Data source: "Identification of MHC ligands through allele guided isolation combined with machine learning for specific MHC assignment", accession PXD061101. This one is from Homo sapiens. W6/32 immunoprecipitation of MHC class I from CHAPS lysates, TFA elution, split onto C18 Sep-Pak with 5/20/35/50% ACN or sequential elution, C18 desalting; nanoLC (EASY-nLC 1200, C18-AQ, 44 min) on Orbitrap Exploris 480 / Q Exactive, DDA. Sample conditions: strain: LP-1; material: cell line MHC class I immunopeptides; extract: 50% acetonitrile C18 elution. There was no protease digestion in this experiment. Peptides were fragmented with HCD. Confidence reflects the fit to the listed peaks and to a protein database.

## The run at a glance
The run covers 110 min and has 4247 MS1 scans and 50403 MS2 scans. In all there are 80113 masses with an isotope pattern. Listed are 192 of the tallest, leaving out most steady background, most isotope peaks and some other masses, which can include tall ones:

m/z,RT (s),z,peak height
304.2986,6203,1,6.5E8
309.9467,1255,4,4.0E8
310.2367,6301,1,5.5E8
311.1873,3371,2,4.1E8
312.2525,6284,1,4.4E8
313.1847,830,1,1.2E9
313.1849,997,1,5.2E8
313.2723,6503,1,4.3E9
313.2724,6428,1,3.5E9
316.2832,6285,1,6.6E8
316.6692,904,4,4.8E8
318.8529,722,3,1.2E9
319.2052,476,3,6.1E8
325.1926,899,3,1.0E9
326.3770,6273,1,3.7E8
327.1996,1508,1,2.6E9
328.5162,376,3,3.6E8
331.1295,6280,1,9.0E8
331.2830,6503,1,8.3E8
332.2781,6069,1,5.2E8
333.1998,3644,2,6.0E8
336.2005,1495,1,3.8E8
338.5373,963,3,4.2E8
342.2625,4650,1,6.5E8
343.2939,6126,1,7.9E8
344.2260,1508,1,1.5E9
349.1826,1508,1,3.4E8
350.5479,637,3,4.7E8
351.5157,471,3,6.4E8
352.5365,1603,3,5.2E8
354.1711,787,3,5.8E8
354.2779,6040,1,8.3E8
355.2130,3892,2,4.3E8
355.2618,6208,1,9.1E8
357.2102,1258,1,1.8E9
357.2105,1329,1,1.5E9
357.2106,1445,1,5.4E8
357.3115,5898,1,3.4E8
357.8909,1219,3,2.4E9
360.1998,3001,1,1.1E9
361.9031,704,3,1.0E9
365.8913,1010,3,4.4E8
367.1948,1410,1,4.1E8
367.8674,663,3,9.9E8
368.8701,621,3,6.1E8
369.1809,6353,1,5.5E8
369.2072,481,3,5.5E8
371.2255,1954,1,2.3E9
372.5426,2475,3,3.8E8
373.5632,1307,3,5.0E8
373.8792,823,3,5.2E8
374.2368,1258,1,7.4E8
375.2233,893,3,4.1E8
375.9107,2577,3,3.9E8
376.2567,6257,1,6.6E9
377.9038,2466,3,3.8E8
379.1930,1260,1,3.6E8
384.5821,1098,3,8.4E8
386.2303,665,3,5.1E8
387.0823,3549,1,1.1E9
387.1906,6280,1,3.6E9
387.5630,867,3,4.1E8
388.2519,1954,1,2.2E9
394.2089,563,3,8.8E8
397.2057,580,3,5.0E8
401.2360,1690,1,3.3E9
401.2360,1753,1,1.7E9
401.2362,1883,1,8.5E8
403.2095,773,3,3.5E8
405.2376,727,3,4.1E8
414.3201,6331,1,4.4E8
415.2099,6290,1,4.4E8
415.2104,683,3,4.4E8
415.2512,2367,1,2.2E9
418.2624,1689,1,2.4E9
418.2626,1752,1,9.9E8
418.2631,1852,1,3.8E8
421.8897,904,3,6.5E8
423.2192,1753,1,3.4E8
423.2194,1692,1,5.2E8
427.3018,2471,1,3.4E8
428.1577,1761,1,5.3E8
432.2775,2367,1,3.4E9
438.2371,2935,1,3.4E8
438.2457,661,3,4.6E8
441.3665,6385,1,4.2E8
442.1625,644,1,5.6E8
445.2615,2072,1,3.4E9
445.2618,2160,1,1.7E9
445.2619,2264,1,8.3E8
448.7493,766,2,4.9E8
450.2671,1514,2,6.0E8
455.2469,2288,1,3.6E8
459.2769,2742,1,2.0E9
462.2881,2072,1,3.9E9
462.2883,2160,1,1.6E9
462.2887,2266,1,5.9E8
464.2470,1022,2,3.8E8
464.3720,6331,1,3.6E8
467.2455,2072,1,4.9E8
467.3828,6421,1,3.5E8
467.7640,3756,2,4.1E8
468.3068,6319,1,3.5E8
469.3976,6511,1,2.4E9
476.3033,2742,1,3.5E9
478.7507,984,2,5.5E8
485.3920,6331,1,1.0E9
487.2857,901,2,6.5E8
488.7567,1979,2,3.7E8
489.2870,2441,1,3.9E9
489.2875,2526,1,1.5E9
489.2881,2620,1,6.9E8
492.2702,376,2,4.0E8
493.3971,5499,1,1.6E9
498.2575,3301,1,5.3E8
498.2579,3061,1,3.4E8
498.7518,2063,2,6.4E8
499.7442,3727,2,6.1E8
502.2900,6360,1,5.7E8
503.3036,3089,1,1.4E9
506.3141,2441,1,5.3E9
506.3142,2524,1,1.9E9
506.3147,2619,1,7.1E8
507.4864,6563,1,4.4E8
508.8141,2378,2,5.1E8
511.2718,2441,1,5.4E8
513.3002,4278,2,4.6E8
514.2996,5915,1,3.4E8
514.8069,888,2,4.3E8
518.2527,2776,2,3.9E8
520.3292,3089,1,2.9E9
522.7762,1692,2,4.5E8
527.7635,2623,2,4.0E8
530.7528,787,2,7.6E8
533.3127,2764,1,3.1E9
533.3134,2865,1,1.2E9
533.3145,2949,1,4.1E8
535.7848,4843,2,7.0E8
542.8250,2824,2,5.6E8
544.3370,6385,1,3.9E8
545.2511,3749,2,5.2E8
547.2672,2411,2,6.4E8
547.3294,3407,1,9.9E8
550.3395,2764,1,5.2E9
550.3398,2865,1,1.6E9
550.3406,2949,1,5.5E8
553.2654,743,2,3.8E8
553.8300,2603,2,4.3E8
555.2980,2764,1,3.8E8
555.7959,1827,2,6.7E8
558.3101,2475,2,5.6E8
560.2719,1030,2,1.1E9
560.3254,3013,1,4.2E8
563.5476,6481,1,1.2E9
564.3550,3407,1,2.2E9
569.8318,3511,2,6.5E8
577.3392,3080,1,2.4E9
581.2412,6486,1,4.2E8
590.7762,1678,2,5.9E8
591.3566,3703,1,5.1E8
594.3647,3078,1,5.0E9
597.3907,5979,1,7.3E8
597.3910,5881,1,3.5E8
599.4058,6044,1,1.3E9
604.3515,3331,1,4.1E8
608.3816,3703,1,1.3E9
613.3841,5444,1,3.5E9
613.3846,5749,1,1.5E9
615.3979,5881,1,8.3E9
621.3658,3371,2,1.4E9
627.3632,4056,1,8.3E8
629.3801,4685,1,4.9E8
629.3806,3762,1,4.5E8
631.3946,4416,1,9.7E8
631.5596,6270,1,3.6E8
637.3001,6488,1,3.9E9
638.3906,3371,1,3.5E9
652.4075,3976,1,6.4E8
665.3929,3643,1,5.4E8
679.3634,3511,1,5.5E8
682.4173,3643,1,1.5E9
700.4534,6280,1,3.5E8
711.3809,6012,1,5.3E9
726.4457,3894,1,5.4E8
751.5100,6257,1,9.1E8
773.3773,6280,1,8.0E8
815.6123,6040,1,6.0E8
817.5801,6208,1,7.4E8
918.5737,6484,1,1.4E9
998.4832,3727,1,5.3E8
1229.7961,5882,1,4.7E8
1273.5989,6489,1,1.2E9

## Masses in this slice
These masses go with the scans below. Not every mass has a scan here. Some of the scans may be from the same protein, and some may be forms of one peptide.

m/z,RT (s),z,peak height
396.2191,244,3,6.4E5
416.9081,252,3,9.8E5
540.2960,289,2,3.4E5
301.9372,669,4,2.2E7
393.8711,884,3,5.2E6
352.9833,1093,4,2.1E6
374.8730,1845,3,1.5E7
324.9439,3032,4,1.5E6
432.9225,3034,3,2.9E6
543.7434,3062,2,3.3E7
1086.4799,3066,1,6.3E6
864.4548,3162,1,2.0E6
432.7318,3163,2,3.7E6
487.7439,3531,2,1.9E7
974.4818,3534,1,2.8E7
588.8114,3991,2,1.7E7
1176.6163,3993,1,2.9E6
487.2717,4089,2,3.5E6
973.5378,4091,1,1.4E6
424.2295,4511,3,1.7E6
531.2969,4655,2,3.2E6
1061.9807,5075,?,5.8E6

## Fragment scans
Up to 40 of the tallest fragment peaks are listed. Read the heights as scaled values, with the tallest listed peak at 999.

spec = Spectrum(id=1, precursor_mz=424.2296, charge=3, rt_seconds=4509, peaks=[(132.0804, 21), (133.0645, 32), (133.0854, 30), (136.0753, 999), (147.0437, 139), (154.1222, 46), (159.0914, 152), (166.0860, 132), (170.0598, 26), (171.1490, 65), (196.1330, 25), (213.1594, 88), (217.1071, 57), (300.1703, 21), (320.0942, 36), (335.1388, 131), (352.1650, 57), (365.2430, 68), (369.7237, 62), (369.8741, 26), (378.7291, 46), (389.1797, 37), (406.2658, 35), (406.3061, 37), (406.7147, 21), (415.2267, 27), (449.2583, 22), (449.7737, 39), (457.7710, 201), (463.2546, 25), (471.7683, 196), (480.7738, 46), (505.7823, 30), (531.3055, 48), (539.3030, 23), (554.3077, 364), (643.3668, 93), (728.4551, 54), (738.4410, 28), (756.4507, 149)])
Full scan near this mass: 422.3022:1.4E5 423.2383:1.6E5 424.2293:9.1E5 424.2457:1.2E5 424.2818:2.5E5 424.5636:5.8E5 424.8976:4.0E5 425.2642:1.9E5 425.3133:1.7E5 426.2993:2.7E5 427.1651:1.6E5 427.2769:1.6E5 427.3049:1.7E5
Candidate: YPNRFKLWF
Reliability: 0.99
Source protein: NADH-cytochrome b5 reductase 1 (CYB5R1, Q9UHQ9)
Peak annotations: 136.0753 is imm Y | 159.0914 is imm W | 166.0860 is y1 | 300.1703 is int LW | 352.1650 is y2 | 369.8741 is y8 3+ | 505.7823 is y7 2+ | 554.3077 is y8 2+ | 643.3668 is int PNRFK | 756.4507 is int PNRFKL

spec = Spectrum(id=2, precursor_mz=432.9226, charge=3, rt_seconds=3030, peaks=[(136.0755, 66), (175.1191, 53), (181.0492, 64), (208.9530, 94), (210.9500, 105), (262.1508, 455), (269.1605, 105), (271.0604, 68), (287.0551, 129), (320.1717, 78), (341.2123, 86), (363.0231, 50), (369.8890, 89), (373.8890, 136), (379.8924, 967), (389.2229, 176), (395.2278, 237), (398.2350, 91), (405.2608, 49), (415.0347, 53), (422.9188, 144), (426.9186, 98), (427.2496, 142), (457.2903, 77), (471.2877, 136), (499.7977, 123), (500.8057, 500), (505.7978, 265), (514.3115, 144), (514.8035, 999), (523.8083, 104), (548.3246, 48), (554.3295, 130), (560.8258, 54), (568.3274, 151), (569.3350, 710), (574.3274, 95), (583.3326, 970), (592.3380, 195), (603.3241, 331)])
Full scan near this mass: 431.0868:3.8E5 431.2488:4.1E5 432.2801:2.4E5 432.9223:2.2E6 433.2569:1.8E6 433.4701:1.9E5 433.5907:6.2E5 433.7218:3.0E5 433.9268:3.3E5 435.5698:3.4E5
Candidate: SPRALRLFSHL
Reliability: 0.90
Source protein: Nurim (NRM, Q8IXM6)
Peak annotations: 269.1605 is y2 | 341.2123 is b6 2+ | 426.9186 is prec-H2O 3+ | 427.2496 is prec-NH3 3+ | 471.2877 is b8 2+ | 505.7978 is b9-H2O 2+ | 514.8035 is b9 2+ | 548.3246 is y9-NH3 2+ | 574.3274 is b10-H2O 2+ | 583.3326 is b10 2+

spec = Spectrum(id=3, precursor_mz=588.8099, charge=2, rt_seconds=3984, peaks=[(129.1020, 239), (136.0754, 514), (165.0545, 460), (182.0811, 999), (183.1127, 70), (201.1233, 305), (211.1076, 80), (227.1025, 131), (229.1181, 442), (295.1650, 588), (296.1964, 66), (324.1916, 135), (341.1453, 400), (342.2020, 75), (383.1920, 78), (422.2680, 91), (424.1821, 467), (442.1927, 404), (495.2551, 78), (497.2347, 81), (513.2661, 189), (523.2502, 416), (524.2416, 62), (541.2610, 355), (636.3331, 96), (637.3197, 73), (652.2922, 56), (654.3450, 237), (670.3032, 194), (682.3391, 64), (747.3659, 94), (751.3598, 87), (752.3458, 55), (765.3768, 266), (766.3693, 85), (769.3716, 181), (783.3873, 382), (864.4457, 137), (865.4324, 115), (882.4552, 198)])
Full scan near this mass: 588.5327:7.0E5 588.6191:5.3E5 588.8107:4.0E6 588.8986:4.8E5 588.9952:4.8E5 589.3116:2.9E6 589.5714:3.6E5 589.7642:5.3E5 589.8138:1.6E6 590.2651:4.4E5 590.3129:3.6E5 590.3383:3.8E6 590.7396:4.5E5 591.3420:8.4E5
Candidate: EVIPENTVIY
Reliability: 0.99
Source protein: Dynactin subunit 6 (DCTN6, O00399)
Peak annotations: 136.0754 is imm Y | 182.0811 is y1 | 201.1233 is a2 | 211.1076 is b2-H2O | 227.1025 is int PE | 229.1181 is b2 | 295.1650 is y2 | 324.1916 is b3-H2O | 341.1453 is int PEN | 342.2020 is b3 | 442.1927 is int PENT | 541.2610 is int PENTV | 654.3450 is a6 | 682.3391 is b6 | 765.3768 is b7-H2O | 783.3873 is b7 | 864.4457 is b8-H2O | 865.4324 is b8-NH3 | 882.4552 is b8

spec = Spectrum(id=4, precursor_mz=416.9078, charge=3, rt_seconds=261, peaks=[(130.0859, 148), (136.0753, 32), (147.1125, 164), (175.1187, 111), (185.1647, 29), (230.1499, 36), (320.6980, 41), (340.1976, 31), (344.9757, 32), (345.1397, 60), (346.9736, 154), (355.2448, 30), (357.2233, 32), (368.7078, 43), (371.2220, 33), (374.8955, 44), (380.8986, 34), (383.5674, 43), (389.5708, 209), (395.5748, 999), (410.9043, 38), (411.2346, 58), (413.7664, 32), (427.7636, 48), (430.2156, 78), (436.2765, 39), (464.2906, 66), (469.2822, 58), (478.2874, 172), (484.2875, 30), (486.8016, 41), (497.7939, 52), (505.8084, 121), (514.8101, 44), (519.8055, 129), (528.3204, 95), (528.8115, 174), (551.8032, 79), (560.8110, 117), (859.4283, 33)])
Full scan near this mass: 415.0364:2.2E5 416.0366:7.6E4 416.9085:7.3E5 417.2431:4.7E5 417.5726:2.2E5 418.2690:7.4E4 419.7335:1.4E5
Candidate: RVVERTITM[+15.9949]K
Reliability: 0.99
Source protein: Branched-chain-amino-acid aminotransferase, mitochondrial (BCAT2, O15382)
Peak annotations: 130.0859 is y1-NH3 | 147.1125 is y1 | 230.1499 is y2-CH4SO | 320.6980 is b5 2+ | 355.2448 is b3 | 371.2220 is b6 2+ | 395.5748 is prec-CH4SO 3+ | 410.9043 is prec-H2O 3+ | 411.2346 is prec-NH3 3+ | 427.7636 is b7 2+ | 469.2822 is b8-H2O 2+ | 478.2874 is b8 2+ | 484.2875 is b4 | 551.8032 is b9 2+

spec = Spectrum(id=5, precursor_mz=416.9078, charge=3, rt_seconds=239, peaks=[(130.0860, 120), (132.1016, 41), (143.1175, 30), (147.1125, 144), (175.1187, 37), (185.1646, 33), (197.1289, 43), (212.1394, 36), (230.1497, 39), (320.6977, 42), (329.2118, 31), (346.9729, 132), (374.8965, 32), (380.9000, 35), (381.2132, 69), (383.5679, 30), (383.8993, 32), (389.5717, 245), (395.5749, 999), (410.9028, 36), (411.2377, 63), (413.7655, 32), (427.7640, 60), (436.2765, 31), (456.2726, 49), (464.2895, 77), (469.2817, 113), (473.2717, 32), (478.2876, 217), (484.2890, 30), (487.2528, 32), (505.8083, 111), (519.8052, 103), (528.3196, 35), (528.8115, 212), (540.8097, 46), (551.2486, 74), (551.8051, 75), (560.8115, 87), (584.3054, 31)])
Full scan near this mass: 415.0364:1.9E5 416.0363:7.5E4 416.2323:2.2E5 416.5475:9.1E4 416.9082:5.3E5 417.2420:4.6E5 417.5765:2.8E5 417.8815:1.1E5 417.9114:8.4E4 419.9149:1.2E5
Same precursor as scan 4 and at about the same time. The peaks in common include that scan's b4, b5 2+, b7 2+, b8 2+, b9 2+ and y1.
Candidate: RVVERTITM[+15.9949]K
Reliability: 0.99
Source protein: Branched-chain-amino-acid aminotransferase, mitochondrial (BCAT2, O15382)
Peak annotations: 130.0860 is y1-NH3 | 147.1125 is y1 | 230.1497 is y2-CH4SO | 320.6977 is b5 2+ | 395.5749 is prec-CH4SO 3+ | 410.9028 is prec-H2O 3+ | 427.7640 is b7 2+ | 469.2817 is b8-H2O 2+ | 478.2876 is b8 2+ | 484.2890 is b4 | 551.8051 is b9 2+

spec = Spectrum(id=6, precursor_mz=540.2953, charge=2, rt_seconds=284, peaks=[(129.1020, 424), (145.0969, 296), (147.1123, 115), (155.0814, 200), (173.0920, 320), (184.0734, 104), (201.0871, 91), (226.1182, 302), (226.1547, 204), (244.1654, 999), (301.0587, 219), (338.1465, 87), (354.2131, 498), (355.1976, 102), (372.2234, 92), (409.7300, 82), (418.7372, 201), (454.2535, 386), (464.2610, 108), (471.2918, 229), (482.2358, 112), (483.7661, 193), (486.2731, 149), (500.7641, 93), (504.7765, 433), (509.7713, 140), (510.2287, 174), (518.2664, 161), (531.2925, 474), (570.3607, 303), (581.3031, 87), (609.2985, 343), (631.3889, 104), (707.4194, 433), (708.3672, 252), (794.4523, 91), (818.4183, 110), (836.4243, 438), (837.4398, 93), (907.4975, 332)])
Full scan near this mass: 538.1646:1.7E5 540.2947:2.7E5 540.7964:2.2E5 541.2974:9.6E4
Candidate: ATAEHVVQPK
Reliability: 0.99
Source protein: PR domain zinc finger protein 1 (PRDM1, O75626)
Peak annotations: 129.1020 is y1-H2O | 145.0969 is a2 | 147.1123 is y1 | 155.0814 is b2-H2O | 173.0920 is b2 | 201.0871 is int AE | 226.1182 is b3-H2O | 226.1547 is y2-H2O | 244.1654 is y2 | 338.1465 is int AEH | 354.2131 is y6 2+ | 355.1976 is y3-NH3 | 372.2234 is y3 | 409.7300 is y7-H2O 2+ | 418.7372 is y7 2+ | 454.2535 is y8 2+ | 464.2610 is int HVVQ | 471.2918 is y4 | 482.2358 is a5 | 504.7765 is y9 2+ | 510.2287 is b5 | 531.2925 is prec-H2O 2+ | 570.3607 is y5 | 581.3031 is a6 | 609.2985 is b6 | 707.4194 is y6 | 708.3672 is b7 | 818.4183 is b8-H2O | 836.4243 is b8 | 907.4975 is y8

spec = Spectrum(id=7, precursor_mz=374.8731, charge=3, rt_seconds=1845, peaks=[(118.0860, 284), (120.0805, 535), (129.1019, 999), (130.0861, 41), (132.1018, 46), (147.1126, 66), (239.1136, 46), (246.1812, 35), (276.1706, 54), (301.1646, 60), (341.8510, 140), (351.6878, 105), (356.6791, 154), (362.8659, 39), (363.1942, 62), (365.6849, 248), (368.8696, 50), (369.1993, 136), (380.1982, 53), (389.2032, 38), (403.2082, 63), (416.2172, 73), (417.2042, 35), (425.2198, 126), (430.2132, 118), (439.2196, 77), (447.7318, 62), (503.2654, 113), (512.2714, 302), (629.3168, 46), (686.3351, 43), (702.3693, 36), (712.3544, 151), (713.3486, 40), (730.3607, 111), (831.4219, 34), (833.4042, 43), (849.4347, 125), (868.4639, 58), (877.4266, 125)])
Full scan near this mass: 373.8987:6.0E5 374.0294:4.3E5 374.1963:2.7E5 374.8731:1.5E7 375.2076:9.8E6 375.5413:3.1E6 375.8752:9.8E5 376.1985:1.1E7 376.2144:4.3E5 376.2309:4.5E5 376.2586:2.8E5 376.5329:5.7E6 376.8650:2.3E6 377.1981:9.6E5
Candidate: HTRSFTFKV
Reliability: 0.99
Source protein: Nucleoplasmin-3 (NPM3, O75607)
Peak annotations: 118.0860 is y1 | 120.0805 is imm F | 239.1136 is b2 | 246.1812 is y2 | 276.1706 is int FK | 356.6791 is b6-H2O 2+ | 365.6849 is b6 2+ | 368.8696 is prec-H2O 3+ | 369.1993 is prec-NH3 3+ | 430.2132 is b7-H2O 2+ | 439.2196 is b7 2+ | 503.2654 is b8 2+ | 629.3168 is b5 | 702.3693 is a6 | 712.3544 is b6-H2O | 730.3607 is b6 | 849.4347 is a7 | 877.4266 is b7

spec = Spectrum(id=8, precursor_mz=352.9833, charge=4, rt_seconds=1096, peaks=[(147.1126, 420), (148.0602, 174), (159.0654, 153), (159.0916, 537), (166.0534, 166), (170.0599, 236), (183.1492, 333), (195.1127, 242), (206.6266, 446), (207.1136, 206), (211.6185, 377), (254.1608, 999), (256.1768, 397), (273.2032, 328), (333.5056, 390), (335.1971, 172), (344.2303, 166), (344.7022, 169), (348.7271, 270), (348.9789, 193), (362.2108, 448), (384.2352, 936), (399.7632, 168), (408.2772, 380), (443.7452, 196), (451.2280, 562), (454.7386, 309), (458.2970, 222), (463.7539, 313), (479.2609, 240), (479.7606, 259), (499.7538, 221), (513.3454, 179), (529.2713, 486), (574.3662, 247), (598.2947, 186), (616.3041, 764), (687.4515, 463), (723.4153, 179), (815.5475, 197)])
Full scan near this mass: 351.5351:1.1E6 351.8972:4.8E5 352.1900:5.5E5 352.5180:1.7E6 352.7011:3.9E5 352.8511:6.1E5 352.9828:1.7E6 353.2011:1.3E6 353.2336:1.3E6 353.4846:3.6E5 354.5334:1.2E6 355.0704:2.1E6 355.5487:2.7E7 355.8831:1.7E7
Candidate: RVQPIKLARVTK
Reliability: 0.99
Source protein: Small ribosomal subunit protein eS28 (RPS28, P62857)
Peak annotations: 147.1126 is y1 | 256.1768 is b2 | 344.2303 is y6 2+ | 348.7271 is prec-NH3 4+ | 348.9789 is prec-NH3 4+ iso1 | 384.2352 is b3 | 399.7632 is y7-NH3 2+ | 408.2772 is y7 2+ | 513.3454 is y9 2+ | 574.3662 is y5 | 687.4515 is y6 | 815.5475 is y7

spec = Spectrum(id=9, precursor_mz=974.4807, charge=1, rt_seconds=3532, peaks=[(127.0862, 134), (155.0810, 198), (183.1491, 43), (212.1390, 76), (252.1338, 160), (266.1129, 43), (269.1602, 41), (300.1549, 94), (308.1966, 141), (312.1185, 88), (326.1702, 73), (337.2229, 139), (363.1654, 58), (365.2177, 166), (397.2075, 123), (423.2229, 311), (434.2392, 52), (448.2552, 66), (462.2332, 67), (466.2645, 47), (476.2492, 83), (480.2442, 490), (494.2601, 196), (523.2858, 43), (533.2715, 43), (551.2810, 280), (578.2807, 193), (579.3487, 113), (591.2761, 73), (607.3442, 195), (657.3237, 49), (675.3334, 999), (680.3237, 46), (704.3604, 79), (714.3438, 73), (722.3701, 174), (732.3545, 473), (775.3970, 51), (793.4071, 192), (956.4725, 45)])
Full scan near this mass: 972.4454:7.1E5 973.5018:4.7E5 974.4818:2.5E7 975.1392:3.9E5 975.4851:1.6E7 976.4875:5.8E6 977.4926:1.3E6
Candidate: LEGPPLDAY
Reliability: 0.99
Source protein: Poly(rC)-binding protein 1 (PCBP1, Q15365)
Peak annotations: 127.0862 is int GP-CO | 155.0810 is int GP | 252.1338 is int GPP | 300.1549 is b3 | 308.1966 is int PPL | 326.1702 is int PLD | 365.2177 is int GPPL | 397.2075 is b4 | 423.2229 is int PPLD | 466.2645 is a5 | 476.2492 is b5-H2O | 494.2601 is b5 | 578.2807 is y5 | 579.3487 is a6 | 607.3442 is b6 | 657.3237 is y6-H2O | 675.3334 is y6 | 704.3604 is b7-H2O | 714.3438 is y7-H2O | 722.3701 is b7 | 732.3545 is y7 | 775.3970 is b8-H2O | 793.4071 is b8 | 956.4725 is prec-H2O

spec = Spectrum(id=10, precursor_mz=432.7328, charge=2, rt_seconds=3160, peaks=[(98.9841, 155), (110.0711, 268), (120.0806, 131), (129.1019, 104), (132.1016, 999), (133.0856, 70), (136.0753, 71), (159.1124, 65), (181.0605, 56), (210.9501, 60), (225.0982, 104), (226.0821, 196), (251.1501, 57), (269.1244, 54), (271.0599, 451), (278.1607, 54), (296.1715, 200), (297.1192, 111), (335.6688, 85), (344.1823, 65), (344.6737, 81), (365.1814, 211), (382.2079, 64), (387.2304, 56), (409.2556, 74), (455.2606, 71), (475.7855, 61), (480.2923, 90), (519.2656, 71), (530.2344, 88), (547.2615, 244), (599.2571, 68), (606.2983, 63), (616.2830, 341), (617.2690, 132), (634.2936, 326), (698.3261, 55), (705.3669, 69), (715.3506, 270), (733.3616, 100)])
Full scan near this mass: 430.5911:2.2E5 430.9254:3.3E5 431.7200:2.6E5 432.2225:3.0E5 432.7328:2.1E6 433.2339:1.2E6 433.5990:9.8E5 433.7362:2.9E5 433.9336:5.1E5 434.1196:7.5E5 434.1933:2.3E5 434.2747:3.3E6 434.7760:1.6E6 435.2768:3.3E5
Candidate: [-17.0265]-QNAIHSVL
Reliability: 0.99
Source protein: Sterile alpha motif domain-containing protein 9-like (SAMD9L, Q8IVG5)
Peak annotations: 110.0711 is imm H | 132.1016 is y1 | 225.0982 is int HS | 226.0821 is b2 | 251.1501 is int IH | 269.1244 is a3 | 297.1192 is b3 | 455.2606 is y4 | 519.2656 is a5 | 530.2344 is b5-NH3 | 547.2615 is b5 | 606.2983 is a6 | 616.2830 is b6-H2O | 617.2690 is b6-NH3 | 634.2936 is b6 | 705.3669 is a7 | 715.3506 is b7-H2O | 733.3616 is b7

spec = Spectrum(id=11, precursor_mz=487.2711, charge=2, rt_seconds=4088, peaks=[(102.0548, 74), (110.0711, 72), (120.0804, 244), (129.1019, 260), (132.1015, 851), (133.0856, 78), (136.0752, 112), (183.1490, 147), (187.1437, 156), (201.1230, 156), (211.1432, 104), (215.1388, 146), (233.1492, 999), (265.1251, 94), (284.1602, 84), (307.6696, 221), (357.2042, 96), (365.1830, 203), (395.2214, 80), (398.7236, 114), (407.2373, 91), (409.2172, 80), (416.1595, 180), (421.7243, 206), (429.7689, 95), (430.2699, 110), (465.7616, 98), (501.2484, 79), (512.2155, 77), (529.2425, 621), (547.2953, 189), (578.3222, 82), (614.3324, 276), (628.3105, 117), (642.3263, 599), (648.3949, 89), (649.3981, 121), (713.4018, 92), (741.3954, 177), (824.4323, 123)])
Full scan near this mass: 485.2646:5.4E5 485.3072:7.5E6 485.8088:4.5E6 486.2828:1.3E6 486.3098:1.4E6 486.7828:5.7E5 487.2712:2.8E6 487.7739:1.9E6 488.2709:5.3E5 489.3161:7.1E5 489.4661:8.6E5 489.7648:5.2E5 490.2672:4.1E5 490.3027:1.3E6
Candidate: LPNGM[+15.9949]IVTL
Reliability: 0.99
Source protein: Phosphatidylinositol 4,5-bisphosphate 3-kinase catalytic subunit alpha isoform (PIK3CA, P42336)
Peak annotations: 132.1015 is y1 | 183.1490 is a2 | 201.1230 is int VT | 211.1432 is b2 | 215.1388 is y2-H2O | 233.1492 is y2 | 365.1830 is b4-NH3 | 416.1595 is int PNGM[+15.9949] | 501.2484 is a5 | 512.2155 is b5-NH3 | 529.2425 is b5 | 614.3324 is a6 | 628.3105 is int PNGM[+15.9949]IV | 642.3263 is b6 | 713.4018 is a7 | 741.3954 is b7 | 824.4323 is b8-H2O

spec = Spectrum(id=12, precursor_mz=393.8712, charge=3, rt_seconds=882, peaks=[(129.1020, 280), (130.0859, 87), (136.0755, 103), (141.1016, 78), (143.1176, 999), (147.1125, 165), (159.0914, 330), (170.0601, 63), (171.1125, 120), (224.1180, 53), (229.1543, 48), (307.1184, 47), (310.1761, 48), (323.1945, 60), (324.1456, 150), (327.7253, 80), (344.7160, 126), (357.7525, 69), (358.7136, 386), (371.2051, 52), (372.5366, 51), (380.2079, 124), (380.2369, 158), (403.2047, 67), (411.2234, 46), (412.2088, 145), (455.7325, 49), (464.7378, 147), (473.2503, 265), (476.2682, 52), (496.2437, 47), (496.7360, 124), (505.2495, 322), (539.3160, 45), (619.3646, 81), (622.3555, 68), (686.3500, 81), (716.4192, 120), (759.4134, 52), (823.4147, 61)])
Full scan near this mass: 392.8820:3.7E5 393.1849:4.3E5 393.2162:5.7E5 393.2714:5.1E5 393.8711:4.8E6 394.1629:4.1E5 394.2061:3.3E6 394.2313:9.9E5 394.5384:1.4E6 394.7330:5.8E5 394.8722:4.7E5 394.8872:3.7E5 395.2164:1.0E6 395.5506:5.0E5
Candidate: GLWHM[+15.9949]KTYK
Reliability: 0.99
Source protein: Malignant T-cell-amplified sequence 1 (MCTS1, Q9ULC4) (or a close relative)
Peak annotations: 129.1020 is y1-H2O | 130.0859 is y1-NH3 | 136.0755 is imm Y | 143.1176 is a2 | 147.1125 is y1 | 159.0914 is imm W | 171.1125 is b2 | 310.1761 is y2 | 324.1456 is int WH | 372.5366 is prec-CH4SO 3+ | 380.2079 is y6-CH4SO 2+ | 403.2047 is y6-H2O 2+ | 411.2234 is y3 | 412.2088 is y6 2+ | 473.2503 is y7-CH4SO 2+ | 496.2437 is y7-H2O 2+ | 496.7360 is y7-NH3 2+ | 505.2495 is y7 2+ | 539.3160 is y4 | 622.3555 is y5-CH4SO | 686.3500 is y5 | 759.4134 is y6-CH4SO | 823.4147 is y6

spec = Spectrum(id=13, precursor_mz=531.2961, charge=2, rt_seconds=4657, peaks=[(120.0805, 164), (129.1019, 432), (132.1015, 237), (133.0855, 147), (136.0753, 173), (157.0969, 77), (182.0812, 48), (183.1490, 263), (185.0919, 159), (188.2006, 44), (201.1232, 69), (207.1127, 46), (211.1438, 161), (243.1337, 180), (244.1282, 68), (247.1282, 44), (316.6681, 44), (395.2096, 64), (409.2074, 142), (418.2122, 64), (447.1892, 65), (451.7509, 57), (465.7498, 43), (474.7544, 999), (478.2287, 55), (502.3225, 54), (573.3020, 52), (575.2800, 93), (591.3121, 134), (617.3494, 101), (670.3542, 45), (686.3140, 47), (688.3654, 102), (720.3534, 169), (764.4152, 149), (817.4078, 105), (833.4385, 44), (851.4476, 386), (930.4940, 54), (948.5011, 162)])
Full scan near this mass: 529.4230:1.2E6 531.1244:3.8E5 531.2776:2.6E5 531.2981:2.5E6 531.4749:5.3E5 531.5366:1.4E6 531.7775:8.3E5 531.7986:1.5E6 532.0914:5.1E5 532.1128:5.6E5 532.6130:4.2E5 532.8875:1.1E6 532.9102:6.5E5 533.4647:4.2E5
Candidate: LPSFDKLEL
Reliability: 0.99
Source protein: Branched-chain-amino-acid aminotransferase, mitochondrial (BCAT2, O15382)
Peak annotations: 120.0805 is imm F | 132.1015 is y1 | 157.0969 is int PS-CO | 183.1490 is a2 | 185.0919 is int PS | 211.1438 is b2 | 243.1337 is y2-H2O | 244.1282 is int DK | 447.1892 is int PSFD | 465.7498 is b8 2+ | 474.7544 is y8 2+ | 478.2287 is int SFDK | 502.3225 is y4 | 575.2800 is int PSFDK | 617.3494 is y5 | 670.3542 is b6-H2O | 688.3654 is b6 | 764.4152 is y6 | 833.4385 is y7-H2O | 851.4476 is y7 | 930.4940 is b8 | 948.5011 is y8

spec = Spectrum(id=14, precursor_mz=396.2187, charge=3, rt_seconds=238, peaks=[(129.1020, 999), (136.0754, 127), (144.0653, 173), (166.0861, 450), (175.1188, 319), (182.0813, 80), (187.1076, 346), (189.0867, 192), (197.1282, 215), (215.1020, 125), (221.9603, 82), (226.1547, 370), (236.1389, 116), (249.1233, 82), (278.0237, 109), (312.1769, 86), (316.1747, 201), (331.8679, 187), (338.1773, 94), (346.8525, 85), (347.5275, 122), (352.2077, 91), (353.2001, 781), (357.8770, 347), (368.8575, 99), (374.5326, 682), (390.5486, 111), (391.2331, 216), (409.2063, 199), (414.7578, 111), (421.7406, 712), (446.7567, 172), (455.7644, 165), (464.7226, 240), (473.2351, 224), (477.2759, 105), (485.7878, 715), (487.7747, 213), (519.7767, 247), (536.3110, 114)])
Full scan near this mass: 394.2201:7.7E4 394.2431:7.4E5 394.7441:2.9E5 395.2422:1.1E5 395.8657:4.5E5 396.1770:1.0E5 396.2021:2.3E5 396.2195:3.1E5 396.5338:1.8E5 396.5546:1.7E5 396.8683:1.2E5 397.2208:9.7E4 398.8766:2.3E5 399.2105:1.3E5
Candidate: DTKGRFAVHR
Reliability: 0.99
Source protein: Small ribosomal subunit protein eS4, X isoform (RPS4X, P62701) (or a close relative)
Peak annotations: 175.1188 is y1 | 189.0867 is a2 | 312.1769 is y2 | 357.8770 is y9 3+ | 421.7406 is y7 2+ | 477.2759 is y8-NH3 2+ | 485.7878 is y8 2+ | 536.3110 is y9 2+

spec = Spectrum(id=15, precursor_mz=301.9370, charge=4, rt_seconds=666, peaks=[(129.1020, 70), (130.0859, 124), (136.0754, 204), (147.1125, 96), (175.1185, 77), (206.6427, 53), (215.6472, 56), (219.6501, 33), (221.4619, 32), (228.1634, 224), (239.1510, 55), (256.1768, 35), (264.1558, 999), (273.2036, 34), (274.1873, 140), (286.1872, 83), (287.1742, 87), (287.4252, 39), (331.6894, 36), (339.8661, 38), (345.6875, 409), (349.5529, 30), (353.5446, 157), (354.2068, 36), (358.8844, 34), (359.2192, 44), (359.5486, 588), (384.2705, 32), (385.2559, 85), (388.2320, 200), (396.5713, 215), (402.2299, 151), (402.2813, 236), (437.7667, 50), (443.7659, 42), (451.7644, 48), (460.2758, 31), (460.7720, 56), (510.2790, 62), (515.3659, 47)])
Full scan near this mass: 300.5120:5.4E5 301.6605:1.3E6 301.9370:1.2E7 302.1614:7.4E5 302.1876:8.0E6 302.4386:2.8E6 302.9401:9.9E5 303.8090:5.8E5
Candidate: RVRDYLVRK
Reliability: 0.99
Source protein: GTP-binding protein 1 (GTPBP1, O00178)
Peak annotations: 129.1020 is y1-H2O | 130.0859 is y1-NH3 | 136.0754 is imm Y | 147.1125 is y1 | 206.6427 is b3 2+ | 239.1510 is b2-NH3 | 256.1768 is b2 | 264.1558 is b4 2+ | 286.1872 is y2-NH3 | 345.6875 is b5 2+ | 353.5446 is b8 3+ | 384.2705 is y3-H2O | 385.2559 is y3-NH3 | 402.2299 is b6 2+ | 402.2813 is y3 | 451.7644 is b7 2+ | 510.2790 is b4-NH3 | 515.3659 is y4

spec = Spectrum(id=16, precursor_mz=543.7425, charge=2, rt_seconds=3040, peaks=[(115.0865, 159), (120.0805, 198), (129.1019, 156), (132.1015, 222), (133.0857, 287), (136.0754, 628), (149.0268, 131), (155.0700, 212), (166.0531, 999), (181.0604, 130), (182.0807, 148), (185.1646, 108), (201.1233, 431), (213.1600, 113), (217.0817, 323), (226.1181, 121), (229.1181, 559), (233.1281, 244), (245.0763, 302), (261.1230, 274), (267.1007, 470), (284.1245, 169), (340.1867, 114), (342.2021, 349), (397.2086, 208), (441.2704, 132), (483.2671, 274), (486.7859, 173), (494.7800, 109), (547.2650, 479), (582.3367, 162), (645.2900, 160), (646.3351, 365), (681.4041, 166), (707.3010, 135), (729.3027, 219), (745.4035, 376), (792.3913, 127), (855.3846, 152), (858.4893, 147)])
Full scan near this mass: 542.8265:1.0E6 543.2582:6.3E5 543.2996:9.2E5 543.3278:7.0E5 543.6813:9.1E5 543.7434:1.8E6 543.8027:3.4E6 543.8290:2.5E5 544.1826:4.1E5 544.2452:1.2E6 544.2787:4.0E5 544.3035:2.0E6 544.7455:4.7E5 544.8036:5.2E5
Candidate: YPYPGELTM[+15.9949]
Reliability: 0.99
Source protein: PR domain zinc finger protein 1 (PRDM1, O75626)
Peak annotations: 136.0754 is imm Y | 166.0531 is y1 | 233.1281 is a2 | 261.1230 is b2 | 267.1007 is y2 | 284.1245 is int PGE | 397.2086 is int PGEL | 645.2900 is y6-H2O | 707.3010 is b6

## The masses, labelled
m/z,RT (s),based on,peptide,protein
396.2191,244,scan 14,DTKGRFAVHR,RPS4X (or a close relative)
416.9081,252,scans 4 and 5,RVVERTITM[+15.9949]K,BCAT2
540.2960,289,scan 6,ATAEHVVQPK,PRDM1
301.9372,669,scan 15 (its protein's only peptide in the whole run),RVRDYLVRK,GTPBP1 (rests on one peptide)
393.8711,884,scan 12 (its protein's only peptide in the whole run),GLWHM[+15.9949]KTYK,MCTS1 (or a close relative) (rests on one peptide)
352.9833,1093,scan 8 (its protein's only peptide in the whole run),RVQPIKLARVTK,RPS28 (rests on one peptide)
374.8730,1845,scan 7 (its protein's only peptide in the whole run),HTRSFTFKV,NPM3 (rests on one peptide)
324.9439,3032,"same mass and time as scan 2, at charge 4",SPRALRLFSHL,NRM
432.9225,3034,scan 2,SPRALRLFSHL,NRM
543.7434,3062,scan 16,YPYPGELTM[+15.9949],PRDM1
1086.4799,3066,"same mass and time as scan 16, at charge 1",YPYPGELTM[+15.9949],PRDM1
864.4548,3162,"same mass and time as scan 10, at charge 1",[-17.0265]-QNAIHSVL,SAMD9L
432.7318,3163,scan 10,[-17.0265]-QNAIHSVL,SAMD9L
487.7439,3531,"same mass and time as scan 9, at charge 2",LEGPPLDAY,PCBP1
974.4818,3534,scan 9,LEGPPLDAY,PCBP1
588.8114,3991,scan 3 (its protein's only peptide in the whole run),EVIPENTVIY,DCTN6 (rests on one peptide)
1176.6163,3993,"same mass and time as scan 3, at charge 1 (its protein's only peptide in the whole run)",EVIPENTVIY,DCTN6 (rests on one peptide)
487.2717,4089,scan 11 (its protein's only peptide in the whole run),LPNGM[+15.9949]IVTL,PIK3CA (rests on one peptide)
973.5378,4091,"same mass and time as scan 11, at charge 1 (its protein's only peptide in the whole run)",LPNGM[+15.9949]IVTL,PIK3CA (rests on one peptide)
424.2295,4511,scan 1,YPNRFKLWF,CYB5R1
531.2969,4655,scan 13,LPSFDKLEL,BCAT2
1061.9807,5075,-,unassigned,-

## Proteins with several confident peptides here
- Scans 4, 5 and 13: 2 peptides of Branched-chain-amino-acid aminotransferase, mitochondrial (BCAT2, O15382). These scans cover residues 136-144 and 312-321 of its 392 residues.
- Scans 6 and 16: 2 peptides of PR domain zinc finger protein 1 (PRDM1, O75626). These scans cover residues 210-218 and 523-532 of its 825 residues.